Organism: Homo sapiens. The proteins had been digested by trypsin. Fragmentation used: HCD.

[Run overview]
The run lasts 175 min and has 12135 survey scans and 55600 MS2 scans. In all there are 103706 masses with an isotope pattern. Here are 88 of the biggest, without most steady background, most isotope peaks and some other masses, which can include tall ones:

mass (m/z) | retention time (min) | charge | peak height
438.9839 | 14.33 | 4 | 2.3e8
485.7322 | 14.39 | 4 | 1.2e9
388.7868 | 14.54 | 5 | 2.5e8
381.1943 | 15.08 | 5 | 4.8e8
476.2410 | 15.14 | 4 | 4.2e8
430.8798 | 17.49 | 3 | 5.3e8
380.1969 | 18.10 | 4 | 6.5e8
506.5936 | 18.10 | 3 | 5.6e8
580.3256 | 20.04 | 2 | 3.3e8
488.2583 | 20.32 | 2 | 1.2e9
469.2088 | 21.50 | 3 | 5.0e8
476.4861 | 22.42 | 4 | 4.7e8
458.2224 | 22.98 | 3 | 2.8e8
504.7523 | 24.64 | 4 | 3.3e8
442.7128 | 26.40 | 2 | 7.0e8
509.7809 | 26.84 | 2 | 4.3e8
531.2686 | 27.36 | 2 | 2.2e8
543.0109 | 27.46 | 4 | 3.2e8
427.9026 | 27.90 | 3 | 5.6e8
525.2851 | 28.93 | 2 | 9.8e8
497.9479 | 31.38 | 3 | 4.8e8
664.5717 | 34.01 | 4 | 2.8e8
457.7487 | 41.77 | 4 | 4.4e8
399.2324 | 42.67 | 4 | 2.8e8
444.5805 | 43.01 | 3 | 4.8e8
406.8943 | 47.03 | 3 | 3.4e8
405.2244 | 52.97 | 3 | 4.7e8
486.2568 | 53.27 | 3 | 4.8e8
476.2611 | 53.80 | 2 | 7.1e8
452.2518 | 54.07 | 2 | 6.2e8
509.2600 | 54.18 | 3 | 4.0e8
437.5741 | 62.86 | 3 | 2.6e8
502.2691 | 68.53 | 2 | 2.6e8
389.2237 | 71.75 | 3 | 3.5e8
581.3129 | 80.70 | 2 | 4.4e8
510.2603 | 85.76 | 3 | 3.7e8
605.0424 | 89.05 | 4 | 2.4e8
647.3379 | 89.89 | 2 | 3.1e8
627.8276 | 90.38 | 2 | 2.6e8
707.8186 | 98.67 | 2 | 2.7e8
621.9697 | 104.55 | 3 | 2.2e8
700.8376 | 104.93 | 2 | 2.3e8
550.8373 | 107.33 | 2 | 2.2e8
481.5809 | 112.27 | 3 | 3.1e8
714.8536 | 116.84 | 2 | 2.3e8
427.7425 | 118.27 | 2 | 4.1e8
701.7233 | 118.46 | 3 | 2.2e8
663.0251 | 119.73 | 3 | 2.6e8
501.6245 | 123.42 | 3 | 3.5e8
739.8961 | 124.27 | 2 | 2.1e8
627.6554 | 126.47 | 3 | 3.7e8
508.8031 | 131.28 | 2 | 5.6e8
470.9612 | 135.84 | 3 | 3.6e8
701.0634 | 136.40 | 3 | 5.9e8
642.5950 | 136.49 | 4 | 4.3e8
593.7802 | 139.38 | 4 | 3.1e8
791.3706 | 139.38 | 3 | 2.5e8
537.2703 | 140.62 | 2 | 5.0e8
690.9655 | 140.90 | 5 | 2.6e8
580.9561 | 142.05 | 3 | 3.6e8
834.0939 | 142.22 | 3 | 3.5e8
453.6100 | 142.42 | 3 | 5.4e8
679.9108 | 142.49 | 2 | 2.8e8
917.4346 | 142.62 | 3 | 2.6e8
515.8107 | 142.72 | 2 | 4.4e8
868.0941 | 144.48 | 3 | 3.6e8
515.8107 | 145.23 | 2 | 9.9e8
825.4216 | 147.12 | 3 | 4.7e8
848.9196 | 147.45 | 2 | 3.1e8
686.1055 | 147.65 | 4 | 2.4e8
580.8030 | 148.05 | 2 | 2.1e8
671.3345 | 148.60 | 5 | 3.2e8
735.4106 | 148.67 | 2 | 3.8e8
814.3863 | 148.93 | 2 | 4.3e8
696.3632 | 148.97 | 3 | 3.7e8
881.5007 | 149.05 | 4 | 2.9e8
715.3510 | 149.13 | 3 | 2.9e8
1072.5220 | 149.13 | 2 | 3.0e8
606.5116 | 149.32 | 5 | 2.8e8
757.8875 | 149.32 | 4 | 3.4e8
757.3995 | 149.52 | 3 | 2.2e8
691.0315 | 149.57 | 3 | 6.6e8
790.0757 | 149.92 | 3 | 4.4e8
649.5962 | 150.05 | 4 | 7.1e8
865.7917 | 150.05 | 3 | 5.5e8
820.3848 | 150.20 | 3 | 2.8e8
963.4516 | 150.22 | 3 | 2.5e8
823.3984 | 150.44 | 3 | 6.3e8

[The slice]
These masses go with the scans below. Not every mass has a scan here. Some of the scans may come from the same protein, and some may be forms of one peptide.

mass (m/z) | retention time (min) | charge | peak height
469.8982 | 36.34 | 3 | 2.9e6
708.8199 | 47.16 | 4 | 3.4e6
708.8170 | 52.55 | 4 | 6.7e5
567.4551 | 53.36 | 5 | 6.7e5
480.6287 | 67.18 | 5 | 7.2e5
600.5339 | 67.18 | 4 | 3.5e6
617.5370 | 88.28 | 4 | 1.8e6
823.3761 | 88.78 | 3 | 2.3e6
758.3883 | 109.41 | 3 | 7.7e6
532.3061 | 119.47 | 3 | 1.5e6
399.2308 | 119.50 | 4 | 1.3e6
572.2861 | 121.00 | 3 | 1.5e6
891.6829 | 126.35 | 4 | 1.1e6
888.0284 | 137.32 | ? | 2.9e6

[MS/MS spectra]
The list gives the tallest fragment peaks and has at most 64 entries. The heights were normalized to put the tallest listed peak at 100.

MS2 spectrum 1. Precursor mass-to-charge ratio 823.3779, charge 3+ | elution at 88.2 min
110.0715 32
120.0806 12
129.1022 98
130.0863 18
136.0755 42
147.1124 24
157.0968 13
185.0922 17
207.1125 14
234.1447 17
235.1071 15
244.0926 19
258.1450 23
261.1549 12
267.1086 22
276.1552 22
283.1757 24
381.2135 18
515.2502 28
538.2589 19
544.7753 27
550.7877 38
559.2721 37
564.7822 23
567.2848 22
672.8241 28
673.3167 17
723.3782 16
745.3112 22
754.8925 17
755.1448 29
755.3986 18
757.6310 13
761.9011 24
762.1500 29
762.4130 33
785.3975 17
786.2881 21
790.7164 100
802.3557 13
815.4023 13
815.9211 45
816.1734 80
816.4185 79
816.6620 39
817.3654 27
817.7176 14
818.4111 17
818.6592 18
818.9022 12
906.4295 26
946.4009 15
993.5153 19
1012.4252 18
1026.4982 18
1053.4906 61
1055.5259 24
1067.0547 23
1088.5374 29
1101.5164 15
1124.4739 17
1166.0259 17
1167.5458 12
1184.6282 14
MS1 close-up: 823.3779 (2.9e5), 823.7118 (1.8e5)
Sequence: HEDESEAWLHRQN[Deamidated]EEPVFSK (prob. 50%); HEDESEAWLHRQ[Deamidated]NEEPVFSK (prob. 10%)
Same sequence; the site is what is uncertain.
What each peak is for the first candidate:
110.0715 imm H
120.0806 imm F
129.1022 y1-H2O
130.0863 y1-NH3
147.1124 y1
234.1447 y2
267.1086 b2
381.2135 y3
817.3654 b13²⁺
946.4009 b15²⁺
1101.5164 y18²⁺
1166.0259 y19²⁺

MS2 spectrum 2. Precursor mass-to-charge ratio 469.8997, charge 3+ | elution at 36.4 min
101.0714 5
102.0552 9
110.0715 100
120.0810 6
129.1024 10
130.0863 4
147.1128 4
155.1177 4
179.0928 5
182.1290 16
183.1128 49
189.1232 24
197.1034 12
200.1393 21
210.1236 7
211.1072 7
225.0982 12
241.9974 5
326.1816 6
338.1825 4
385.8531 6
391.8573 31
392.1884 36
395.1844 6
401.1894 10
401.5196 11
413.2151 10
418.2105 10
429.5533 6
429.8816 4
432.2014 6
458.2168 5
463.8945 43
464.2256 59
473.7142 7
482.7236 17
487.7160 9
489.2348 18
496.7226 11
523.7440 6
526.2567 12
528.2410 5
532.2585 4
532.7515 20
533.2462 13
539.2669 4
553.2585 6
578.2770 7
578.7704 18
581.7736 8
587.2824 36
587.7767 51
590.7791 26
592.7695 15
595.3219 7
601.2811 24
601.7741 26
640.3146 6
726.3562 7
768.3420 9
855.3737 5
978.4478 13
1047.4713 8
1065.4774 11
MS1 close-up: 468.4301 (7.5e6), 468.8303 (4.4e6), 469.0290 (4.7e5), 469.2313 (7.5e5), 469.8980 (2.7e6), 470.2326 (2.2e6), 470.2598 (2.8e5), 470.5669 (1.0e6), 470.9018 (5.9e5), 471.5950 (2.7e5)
Sequence: QVEVRMHDSHLG (prob. 99%)
What each peak is:
101.0714 a1
102.0552 imm E
110.0715 imm H
189.1232 y2
197.1034 int SH-CO
200.1393 a2
210.1236 b2-H2O
211.1072 b2-NH3
225.0982 int SH
326.1816 y3
338.1825 int SHL
413.2151 y4
463.8945 parent-H2O³⁺
464.2256 parent-NH3³⁺
489.2348 b8-H2O²⁺
526.2567 y9²⁺
528.2410 y5
532.7515 b9-H2O²⁺
533.2462 b9-NH3²⁺
581.7736 y10-H2O²⁺
590.7791 y10²⁺
595.3219 b5-NH3
601.2811 b10-H2O²⁺
601.7741 b10-NH3²⁺
640.3146 y11²⁺
726.3562 b6-NH3
978.4478 b8-NH3
1065.4774 b9-NH3

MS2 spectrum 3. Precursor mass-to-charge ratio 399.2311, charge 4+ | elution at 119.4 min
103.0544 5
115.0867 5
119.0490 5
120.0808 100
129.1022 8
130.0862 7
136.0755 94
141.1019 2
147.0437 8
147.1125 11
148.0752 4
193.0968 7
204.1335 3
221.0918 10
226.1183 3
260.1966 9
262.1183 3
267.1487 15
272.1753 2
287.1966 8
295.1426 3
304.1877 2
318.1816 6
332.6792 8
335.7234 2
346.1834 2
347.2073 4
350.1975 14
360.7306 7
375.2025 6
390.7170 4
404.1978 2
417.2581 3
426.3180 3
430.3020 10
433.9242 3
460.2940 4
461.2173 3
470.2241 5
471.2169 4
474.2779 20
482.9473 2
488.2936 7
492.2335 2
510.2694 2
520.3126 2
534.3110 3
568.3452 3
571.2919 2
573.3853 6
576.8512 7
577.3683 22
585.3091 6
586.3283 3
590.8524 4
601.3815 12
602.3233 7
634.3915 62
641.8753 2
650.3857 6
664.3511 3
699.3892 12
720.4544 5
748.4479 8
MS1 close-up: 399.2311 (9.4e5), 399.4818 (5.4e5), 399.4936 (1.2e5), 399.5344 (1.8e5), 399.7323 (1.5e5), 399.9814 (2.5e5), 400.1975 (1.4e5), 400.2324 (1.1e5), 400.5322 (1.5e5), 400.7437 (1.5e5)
Sequence: FFFIRAIPQGGRGK (prob. 99%)
What each peak is:
120.0808 imm F
129.1022 y1-H2O
130.0862 y1-NH3
147.1125 y1
204.1335 y2
267.1487 a2
295.1426 b2
347.2073 y10³⁺
350.1975 y7²⁺
417.2581 y4
433.9242 y12³⁺
474.2779 y5
482.9473 y13³⁺
488.2936 int FIRA
520.3126 y10²⁺
576.8512 y11²⁺
585.3091 y6-NH3
641.8753 y12-NH3²⁺
650.3857 y12²⁺
699.3892 y7

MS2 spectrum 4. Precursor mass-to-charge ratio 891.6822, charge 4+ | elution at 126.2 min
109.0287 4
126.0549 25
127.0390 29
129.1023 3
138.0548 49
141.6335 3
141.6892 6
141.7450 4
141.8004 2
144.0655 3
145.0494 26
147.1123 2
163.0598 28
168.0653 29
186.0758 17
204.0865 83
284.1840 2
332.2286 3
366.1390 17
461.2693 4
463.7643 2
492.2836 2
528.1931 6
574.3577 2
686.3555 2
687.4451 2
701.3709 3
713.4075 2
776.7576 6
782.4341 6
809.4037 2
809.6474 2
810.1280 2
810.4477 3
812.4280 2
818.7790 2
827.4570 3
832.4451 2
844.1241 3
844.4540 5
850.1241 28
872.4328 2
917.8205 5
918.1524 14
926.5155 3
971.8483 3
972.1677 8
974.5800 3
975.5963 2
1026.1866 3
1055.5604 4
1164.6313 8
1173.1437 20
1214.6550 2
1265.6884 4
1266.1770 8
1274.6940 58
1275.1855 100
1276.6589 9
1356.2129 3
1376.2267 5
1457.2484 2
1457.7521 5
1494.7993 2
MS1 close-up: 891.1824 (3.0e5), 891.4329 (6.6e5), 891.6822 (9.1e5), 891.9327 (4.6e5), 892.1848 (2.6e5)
Sequence: GTVRLWNVETN[Glycan:HexNAc2Hex5]TSTVLIEGKK at M+2 (prob. 90%)
What each peak is:
129.1023 y1-H2O
138.0548 HexNAc fragment
144.0655 HexNAc fragment
147.1123 y1
168.0653 HexNAc-2H2O
186.0758 HexNAc-H2O
204.0865 HexNAc
332.2286 y3
366.1390 HexHexNAc
461.2693 y4
463.7643 b8²⁺
528.1931 Hex2HexNAc
574.3577 y5
686.3555 b12²⁺
687.4451 y6
701.3709 y13-H2O²⁺
713.4075 b6
782.4341 Y0³⁺
827.4570 b7
850.1241 Y1³⁺
917.8205 Y2³⁺
918.1524 Y2³⁺ 13C
926.5155 b8
971.8483 Y3³⁺
974.5800 y9
1055.5604 b9
1173.1437 Y0²⁺
1274.6940 Y1²⁺
1275.1855 Y1²⁺ 13C
1376.2267 Y2²⁺
1457.2484 Y3²⁺
1457.7521 Y3²⁺ 13C

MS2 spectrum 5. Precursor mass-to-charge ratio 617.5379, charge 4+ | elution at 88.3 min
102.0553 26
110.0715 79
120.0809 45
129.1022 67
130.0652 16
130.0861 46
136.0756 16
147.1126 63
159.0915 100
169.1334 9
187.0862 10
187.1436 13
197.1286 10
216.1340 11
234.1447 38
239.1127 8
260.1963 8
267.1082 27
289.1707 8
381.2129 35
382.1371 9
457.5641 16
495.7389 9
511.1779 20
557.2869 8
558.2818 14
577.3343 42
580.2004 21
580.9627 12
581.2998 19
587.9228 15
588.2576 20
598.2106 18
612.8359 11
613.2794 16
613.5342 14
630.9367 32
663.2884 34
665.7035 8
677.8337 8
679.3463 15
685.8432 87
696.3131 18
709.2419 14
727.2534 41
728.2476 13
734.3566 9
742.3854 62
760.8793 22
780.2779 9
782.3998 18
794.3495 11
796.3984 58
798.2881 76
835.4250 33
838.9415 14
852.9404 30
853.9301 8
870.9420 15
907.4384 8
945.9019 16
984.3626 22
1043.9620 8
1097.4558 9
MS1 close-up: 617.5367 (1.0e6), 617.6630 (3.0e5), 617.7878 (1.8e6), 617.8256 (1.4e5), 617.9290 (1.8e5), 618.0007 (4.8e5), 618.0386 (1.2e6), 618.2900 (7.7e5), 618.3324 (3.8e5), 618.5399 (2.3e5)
Sequence: HEDESEAWLHRQNEEPVFSK (prob. 99%)
What each peak is:
102.0553 imm E
110.0715 imm H
120.0809 imm F
129.1022 y1-H2O
130.0861 y1-NH3
147.1126 y1
159.0915 imm W
169.1334 int PV-CO
197.1286 int PV
216.1340 y2-H2O
234.1447 y2
239.1127 a2
267.1082 b2
289.1707 y5²⁺
381.2129 y3
382.1371 b3
457.5641 y11³⁺
511.1779 b4
557.2869 y13³⁺
577.3343 y5
580.2004 b5-H2O
580.9627 y14³⁺
581.2998 y14³⁺ 13C
587.9228 b14³⁺
588.2576 b14³⁺ 13C
598.2106 b5
613.2794 parent-NH3⁴⁺
613.5342 parent-NH3⁴⁺ 13C
630.9367 b15³⁺
663.2884 b16³⁺
685.8432 y11²⁺
696.3131 b17³⁺
709.2419 b6-H2O
727.2534 b6
742.3854 y12²⁺
780.2779 b7-H2O
798.2881 b7
835.4250 y7
870.9420 y14²⁺
945.9019 b15²⁺
984.3626 b8
1043.9620 b17²⁺
1097.4558 b9

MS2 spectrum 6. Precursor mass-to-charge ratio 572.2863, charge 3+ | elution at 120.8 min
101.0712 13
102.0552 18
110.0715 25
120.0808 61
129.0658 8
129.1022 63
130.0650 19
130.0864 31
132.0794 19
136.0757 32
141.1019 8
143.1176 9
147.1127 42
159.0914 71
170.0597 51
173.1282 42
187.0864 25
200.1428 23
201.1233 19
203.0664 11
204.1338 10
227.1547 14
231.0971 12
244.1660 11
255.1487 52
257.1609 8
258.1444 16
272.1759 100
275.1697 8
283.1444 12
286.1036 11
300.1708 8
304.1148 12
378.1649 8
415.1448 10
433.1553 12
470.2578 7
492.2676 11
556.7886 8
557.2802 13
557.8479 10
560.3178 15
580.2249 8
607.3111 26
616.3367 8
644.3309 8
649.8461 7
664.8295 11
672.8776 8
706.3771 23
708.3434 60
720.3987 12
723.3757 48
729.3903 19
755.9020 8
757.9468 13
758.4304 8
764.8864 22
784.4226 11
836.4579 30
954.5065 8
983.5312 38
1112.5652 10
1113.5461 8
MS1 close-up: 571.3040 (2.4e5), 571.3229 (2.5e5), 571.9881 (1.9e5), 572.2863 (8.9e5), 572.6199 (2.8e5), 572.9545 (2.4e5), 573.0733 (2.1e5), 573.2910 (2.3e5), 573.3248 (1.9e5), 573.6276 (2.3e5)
Sequence: WISDTEFIYREQK (prob. 99%)
What each peak is:
101.0712 imm Q
102.0552 imm E
120.0808 imm F
129.1022 y1-H2O
130.0864 y1-NH3
136.0757 imm Y
147.1127 y1
159.0914 imm W
173.1282 int IS-CO
201.1233 int IS
203.0664 int SD
231.0971 int TE
257.1609 y2-H2O
258.1444 y2-NH3
272.1759 a2
275.1697 y2
286.1036 int SDT-H2O
300.1708 b2
304.1148 int SDT
378.1649 int TEF
433.1553 int SDTE
492.2676 y7²⁺
556.7886 y8²⁺
560.3178 y4
607.3111 y9²⁺
664.8295 y10²⁺
708.3434 y11²⁺
723.3757 y5
764.8864 y12²⁺
836.4579 y6
983.5312 y7
1112.5652 y8

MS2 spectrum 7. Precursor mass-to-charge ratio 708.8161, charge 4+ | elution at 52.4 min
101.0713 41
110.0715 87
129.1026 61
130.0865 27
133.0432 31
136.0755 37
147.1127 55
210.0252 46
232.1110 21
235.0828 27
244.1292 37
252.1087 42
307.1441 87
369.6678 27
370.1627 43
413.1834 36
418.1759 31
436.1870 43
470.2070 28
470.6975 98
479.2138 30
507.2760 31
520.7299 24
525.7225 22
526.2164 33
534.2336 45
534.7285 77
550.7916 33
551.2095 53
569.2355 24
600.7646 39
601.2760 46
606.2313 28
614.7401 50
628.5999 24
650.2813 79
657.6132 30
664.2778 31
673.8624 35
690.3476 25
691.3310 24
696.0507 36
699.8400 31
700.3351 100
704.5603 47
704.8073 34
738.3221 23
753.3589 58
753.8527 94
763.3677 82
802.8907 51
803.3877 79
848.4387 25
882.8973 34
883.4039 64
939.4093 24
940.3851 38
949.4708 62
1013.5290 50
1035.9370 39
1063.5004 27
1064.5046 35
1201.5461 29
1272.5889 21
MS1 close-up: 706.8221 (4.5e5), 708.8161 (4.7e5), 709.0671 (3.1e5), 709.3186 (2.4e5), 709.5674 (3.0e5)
Sequence: NHRESNSN[Deamidated]QC[Carbamidomethyl]VYAAHNSVIVDEC[Carbamidomethyl]K (prob. 55%); NHRESNSNQC[Carbamidomethyl]VYAAHN[Deamidated]SVIVDEC[Carbamidomethyl]K (prob. 30%); NHRESNSNQ[Deamidated]C[Carbamidomethyl]VYAAHNSVIVDEC[Carbamidomethyl]K (prob. 10%)
Same sequence; the site is what is uncertain.
What each peak is for the first candidate:
101.0713 imm Q
110.0715 imm H
129.1026 y1-H2O
130.0865 y1-NH3
133.0432 imm C(cam)
136.0755 imm Y
147.1127 y1
235.0828 b2-NH3
252.1087 b2
307.1441 y2
369.6678 b6²⁺
413.1834 b7²⁺
418.1759 y3-H2O
436.1870 y3
470.6975 b8²⁺
525.7225 b9-H2O²⁺
526.2164 b9-NH3²⁺
534.7285 b9²⁺
551.2095 y4
606.2313 b10-NH3²⁺
614.7401 b10²⁺
628.5999 b16³⁺
650.2813 y5
657.6132 b17³⁺
664.2778 b11²⁺
704.5603 parent-NH3⁴⁺
704.8073 parent-NH3⁴⁺ 13C
738.3221 b6
753.3589 y13²⁺
763.3677 y6
802.8907 y14²⁺
803.3877 y14²⁺ 13C
882.8973 y15²⁺
883.4039 y15²⁺ 13C
940.3851 b8
949.4708 y8
1063.5004 y9
1064.5046 y9 13C

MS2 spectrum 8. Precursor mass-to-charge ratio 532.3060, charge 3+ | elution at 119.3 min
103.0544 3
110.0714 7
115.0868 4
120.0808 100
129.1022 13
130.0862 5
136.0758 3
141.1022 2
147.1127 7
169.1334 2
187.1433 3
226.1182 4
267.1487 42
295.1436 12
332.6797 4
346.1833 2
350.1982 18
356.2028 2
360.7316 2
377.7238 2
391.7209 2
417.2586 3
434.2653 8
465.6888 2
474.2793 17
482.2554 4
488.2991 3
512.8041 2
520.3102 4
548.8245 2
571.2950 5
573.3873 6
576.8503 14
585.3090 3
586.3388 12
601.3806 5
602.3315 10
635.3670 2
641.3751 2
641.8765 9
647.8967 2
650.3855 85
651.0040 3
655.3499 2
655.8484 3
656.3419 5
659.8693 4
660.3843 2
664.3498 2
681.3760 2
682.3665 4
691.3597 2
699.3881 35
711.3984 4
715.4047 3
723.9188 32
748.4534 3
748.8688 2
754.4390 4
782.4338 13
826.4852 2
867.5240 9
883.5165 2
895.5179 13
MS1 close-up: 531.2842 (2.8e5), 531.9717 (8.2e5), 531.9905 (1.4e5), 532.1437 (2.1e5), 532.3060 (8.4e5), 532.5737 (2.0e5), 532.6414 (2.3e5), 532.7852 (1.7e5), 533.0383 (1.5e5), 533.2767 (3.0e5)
Sequence: FFFIRAIPQGGRGK at M+1 (prob. 99%)
What each peak is:
120.0808 imm F
129.1022 y1-H2O
130.0862 y1-NH3
147.1127 y1
226.1182 int PQ
267.1487 a2
295.1436 b2
350.1982 y7²⁺
356.2028 b5²⁺
391.7209 b6²⁺
417.2586 y4
474.2793 y5
488.2991 int FIRA
520.3102 y10²⁺
576.8503 y11²⁺
585.3090 y6-NH3
602.3315 y6
641.8765 y12-NH3²⁺
650.3855 y12²⁺
682.3665 y7-NH3
699.3881 y7
711.3984 b5
723.9188 y13²⁺
754.4390 a6
782.4338 b6
867.5240 a7
883.5165 y9
895.5179 b7

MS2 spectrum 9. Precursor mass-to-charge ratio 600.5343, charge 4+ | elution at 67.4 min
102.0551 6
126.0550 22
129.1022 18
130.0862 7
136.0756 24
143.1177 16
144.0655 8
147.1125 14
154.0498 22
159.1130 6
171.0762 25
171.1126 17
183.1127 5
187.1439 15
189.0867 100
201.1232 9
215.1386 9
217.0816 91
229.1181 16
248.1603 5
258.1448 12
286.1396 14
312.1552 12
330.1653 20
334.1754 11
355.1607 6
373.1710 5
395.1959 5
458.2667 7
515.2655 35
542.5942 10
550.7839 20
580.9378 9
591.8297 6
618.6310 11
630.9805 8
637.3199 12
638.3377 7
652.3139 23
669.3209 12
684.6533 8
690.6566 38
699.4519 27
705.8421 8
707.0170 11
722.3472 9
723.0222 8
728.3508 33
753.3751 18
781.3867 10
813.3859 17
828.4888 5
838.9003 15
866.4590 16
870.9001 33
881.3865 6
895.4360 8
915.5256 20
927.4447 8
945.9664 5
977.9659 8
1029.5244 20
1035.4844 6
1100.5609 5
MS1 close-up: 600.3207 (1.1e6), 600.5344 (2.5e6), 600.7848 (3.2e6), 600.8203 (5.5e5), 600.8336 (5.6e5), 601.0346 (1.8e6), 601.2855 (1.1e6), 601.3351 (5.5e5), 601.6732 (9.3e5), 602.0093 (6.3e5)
Sequence: SELDTIDSQHRVHEDIEM[Oxidation]TK (prob. 99%)
What each peak is:
102.0551 imm E
129.1022 y1-H2O
130.0862 y1-NH3
147.1125 y1
187.1439 int TI-CO
189.0867 a2
201.1232 int LD-CO
215.1386 int TI
217.0816 b2
229.1181 int LD
248.1603 y2
312.1552 b3-H2O
330.1653 b3
395.1959 y3
542.5942 y13³⁺
580.9378 y14³⁺
618.6310 y15³⁺
637.3199 y5
652.3139 y16³⁺
690.6566 y17³⁺
705.8421 y11²⁺
728.3508 y18³⁺
781.3867 y13-CH4SO²⁺
813.3859 y13²⁺
838.9003 y14-CH4SO²⁺
870.9001 y14²⁺
881.3865 y7
927.4447 y15²⁺
945.9664 y16-CH4SO²⁺
977.9659 y16²⁺
1035.4844 y17²⁺

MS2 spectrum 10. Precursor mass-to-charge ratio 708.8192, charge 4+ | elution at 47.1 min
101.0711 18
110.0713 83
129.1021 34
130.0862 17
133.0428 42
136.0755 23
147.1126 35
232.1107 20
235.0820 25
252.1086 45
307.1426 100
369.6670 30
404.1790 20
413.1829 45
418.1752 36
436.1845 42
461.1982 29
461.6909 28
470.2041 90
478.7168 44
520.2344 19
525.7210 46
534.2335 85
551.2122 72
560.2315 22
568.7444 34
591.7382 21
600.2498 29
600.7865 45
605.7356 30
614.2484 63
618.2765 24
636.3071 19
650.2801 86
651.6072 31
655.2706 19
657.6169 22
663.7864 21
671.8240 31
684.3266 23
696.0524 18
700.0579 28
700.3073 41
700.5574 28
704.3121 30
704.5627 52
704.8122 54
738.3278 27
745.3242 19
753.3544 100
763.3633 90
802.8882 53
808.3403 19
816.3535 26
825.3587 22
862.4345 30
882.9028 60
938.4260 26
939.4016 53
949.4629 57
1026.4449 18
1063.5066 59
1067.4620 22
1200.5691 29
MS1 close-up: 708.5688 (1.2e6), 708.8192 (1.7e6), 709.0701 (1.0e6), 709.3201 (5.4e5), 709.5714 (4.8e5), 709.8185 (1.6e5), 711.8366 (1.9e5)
Sequence: NHRESNSNQC[Carbamidomethyl]VYAAHNSVIVDEC[Carbamidomethyl]K at M+1 (prob. 99%)
What each peak is:
101.0711 imm Q
110.0713 imm H
129.1021 y1-H2O
130.0862 y1-NH3
133.0428 imm C(cam)
136.0755 imm Y
147.1126 y1
235.0820 b2-NH3
252.1086 b2
307.1426 y2
369.6670 b6²⁺
404.1790 b7-H2O²⁺
413.1829 b7²⁺
418.1752 y3-H2O
436.1845 y3
461.1982 b8-H2O²⁺
461.6909 b8-NH3²⁺
470.2041 b8²⁺
525.7210 b9-NH3²⁺
534.2335 b9²⁺
551.2122 y4
600.7865 y10²⁺
605.7356 b10-NH3²⁺
614.2484 b10²⁺
636.3071 y11²⁺
650.2801 y5
655.2706 b11-NH3²⁺
663.7864 b11²⁺
671.8240 y12²⁺
704.3121 parent-NH3⁴⁺
704.5627 parent-NH3⁴⁺ 13C
704.8122 parent-NH3⁴⁺ 13C2
738.3278 b6
753.3544 y13²⁺
763.3633 y6
802.8882 y14²⁺
816.3535 b14²⁺
825.3587 b7
862.4345 y7
882.9028 y15²⁺
938.4260 y16-NH3²⁺
939.4016 b8
949.4629 y8
1026.4449 b18-NH3²⁺
1063.5066 y9
1067.4620 b9
1200.5691 y10

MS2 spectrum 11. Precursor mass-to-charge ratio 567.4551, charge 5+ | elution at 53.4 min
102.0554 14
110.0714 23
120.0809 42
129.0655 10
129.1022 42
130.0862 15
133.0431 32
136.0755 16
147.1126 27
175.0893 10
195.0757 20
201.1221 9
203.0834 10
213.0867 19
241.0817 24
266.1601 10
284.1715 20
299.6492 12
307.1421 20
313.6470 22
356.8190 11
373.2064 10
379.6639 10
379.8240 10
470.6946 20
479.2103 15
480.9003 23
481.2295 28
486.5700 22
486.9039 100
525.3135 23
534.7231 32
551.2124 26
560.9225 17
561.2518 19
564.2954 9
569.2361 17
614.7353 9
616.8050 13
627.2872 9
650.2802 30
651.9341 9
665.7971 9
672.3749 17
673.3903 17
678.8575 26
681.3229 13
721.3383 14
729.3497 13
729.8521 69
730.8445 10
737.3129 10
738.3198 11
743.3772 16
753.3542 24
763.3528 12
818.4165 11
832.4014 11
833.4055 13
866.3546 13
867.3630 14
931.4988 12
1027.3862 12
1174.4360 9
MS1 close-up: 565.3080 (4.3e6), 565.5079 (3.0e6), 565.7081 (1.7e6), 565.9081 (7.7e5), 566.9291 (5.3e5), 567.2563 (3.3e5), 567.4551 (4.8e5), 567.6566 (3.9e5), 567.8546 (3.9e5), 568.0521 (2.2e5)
Sequence: NHRESNSN[Deamidated]QC[Carbamidomethyl]VYAAHNSVIVDEC[Carbamidomethyl]K at M+1 (prob. 55%); N[Deamidated]HRESNSNQC[Carbamidomethyl]VYAAHNSVIVDEC[Carbamidomethyl]K at M+1 (prob. 20%); NHRESN[Deamidated]SNQC[Carbamidomethyl]VYAAHNSVIVDEC[Carbamidomethyl]K at M+1 (prob. 10%)
What each peak is for the first candidate:
102.0554 imm E
110.0714 imm H
129.1022 y1-H2O
130.0862 y1-NH3
133.0431 imm C(cam)
136.0755 imm Y
147.1126 y1
307.1421 y2
356.8190 b9³⁺
470.6946 b8²⁺
534.7231 b9²⁺
551.2124 y4
614.7353 b10²⁺
650.2802 y5
738.3198 b6
753.3542 y13²⁺
763.3528 y6

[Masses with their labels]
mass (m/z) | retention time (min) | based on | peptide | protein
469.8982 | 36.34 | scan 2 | QVEVRMHDSHLG | SLC1A2
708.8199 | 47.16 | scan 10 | NHRESNSNQC[Carbamidomethyl]VYAAHNSVIVDEC[Carbamidomethyl]K at M+1 | SLC1A2
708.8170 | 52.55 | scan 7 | NHRESNSN[Deamidated]QC[Carbamidomethyl]VYAAHNSVIVDEC[Carbamidomethyl]K (site uncertain) | SLC1A2
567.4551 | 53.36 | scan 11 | NHRESNSN[Deamidated]QC[Carbamidomethyl]VYAAHNSVIVDEC[Carbamidomethyl]K at M+1 (uncertain) | SLC1A2
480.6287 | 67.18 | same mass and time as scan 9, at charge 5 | SELDTIDSQHRVHEDIEM[Oxidation]TK | SLC1A2
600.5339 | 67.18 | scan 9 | SELDTIDSQHRVHEDIEM[Oxidation]TK | SLC1A2
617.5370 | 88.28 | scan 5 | HEDESEAWLHRQNEEPVFSK | DPP6
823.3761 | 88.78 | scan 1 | HEDESEAWLHRQN[Deamidated]EEPVFSK (only a guess) | DPP6, if the peptide is right
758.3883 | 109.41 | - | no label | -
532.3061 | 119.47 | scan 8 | FFFIRAIPQGGRGK at M+1 | DPP6
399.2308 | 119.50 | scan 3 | FFFIRAIPQGGRGK | DPP6
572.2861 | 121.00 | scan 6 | WISDTEFIYREQK | DPP6
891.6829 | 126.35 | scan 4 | GTVRLWNVETN[Glycan:HexNAc2Hex5]TSTVLIEGKK at M+2 | DPP6
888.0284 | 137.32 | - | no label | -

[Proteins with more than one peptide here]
- Scans 2, 7, 9, 10 and 11: 3 peptides of Excitatory amino acid transporter 2 (SLC1A2, P43004). These scans cover residues 13-24, 499-518 and 528-551 of its 574 residues.
- Scans 3, 4, 5, 6 and 8: 4 peptides of A-type potassium channel modulatory protein DPP6 (DPP6, P42658). These scans cover residues 150-183, 422-441 and 446-459 of its 865 residues. Scan 1 may belong here too.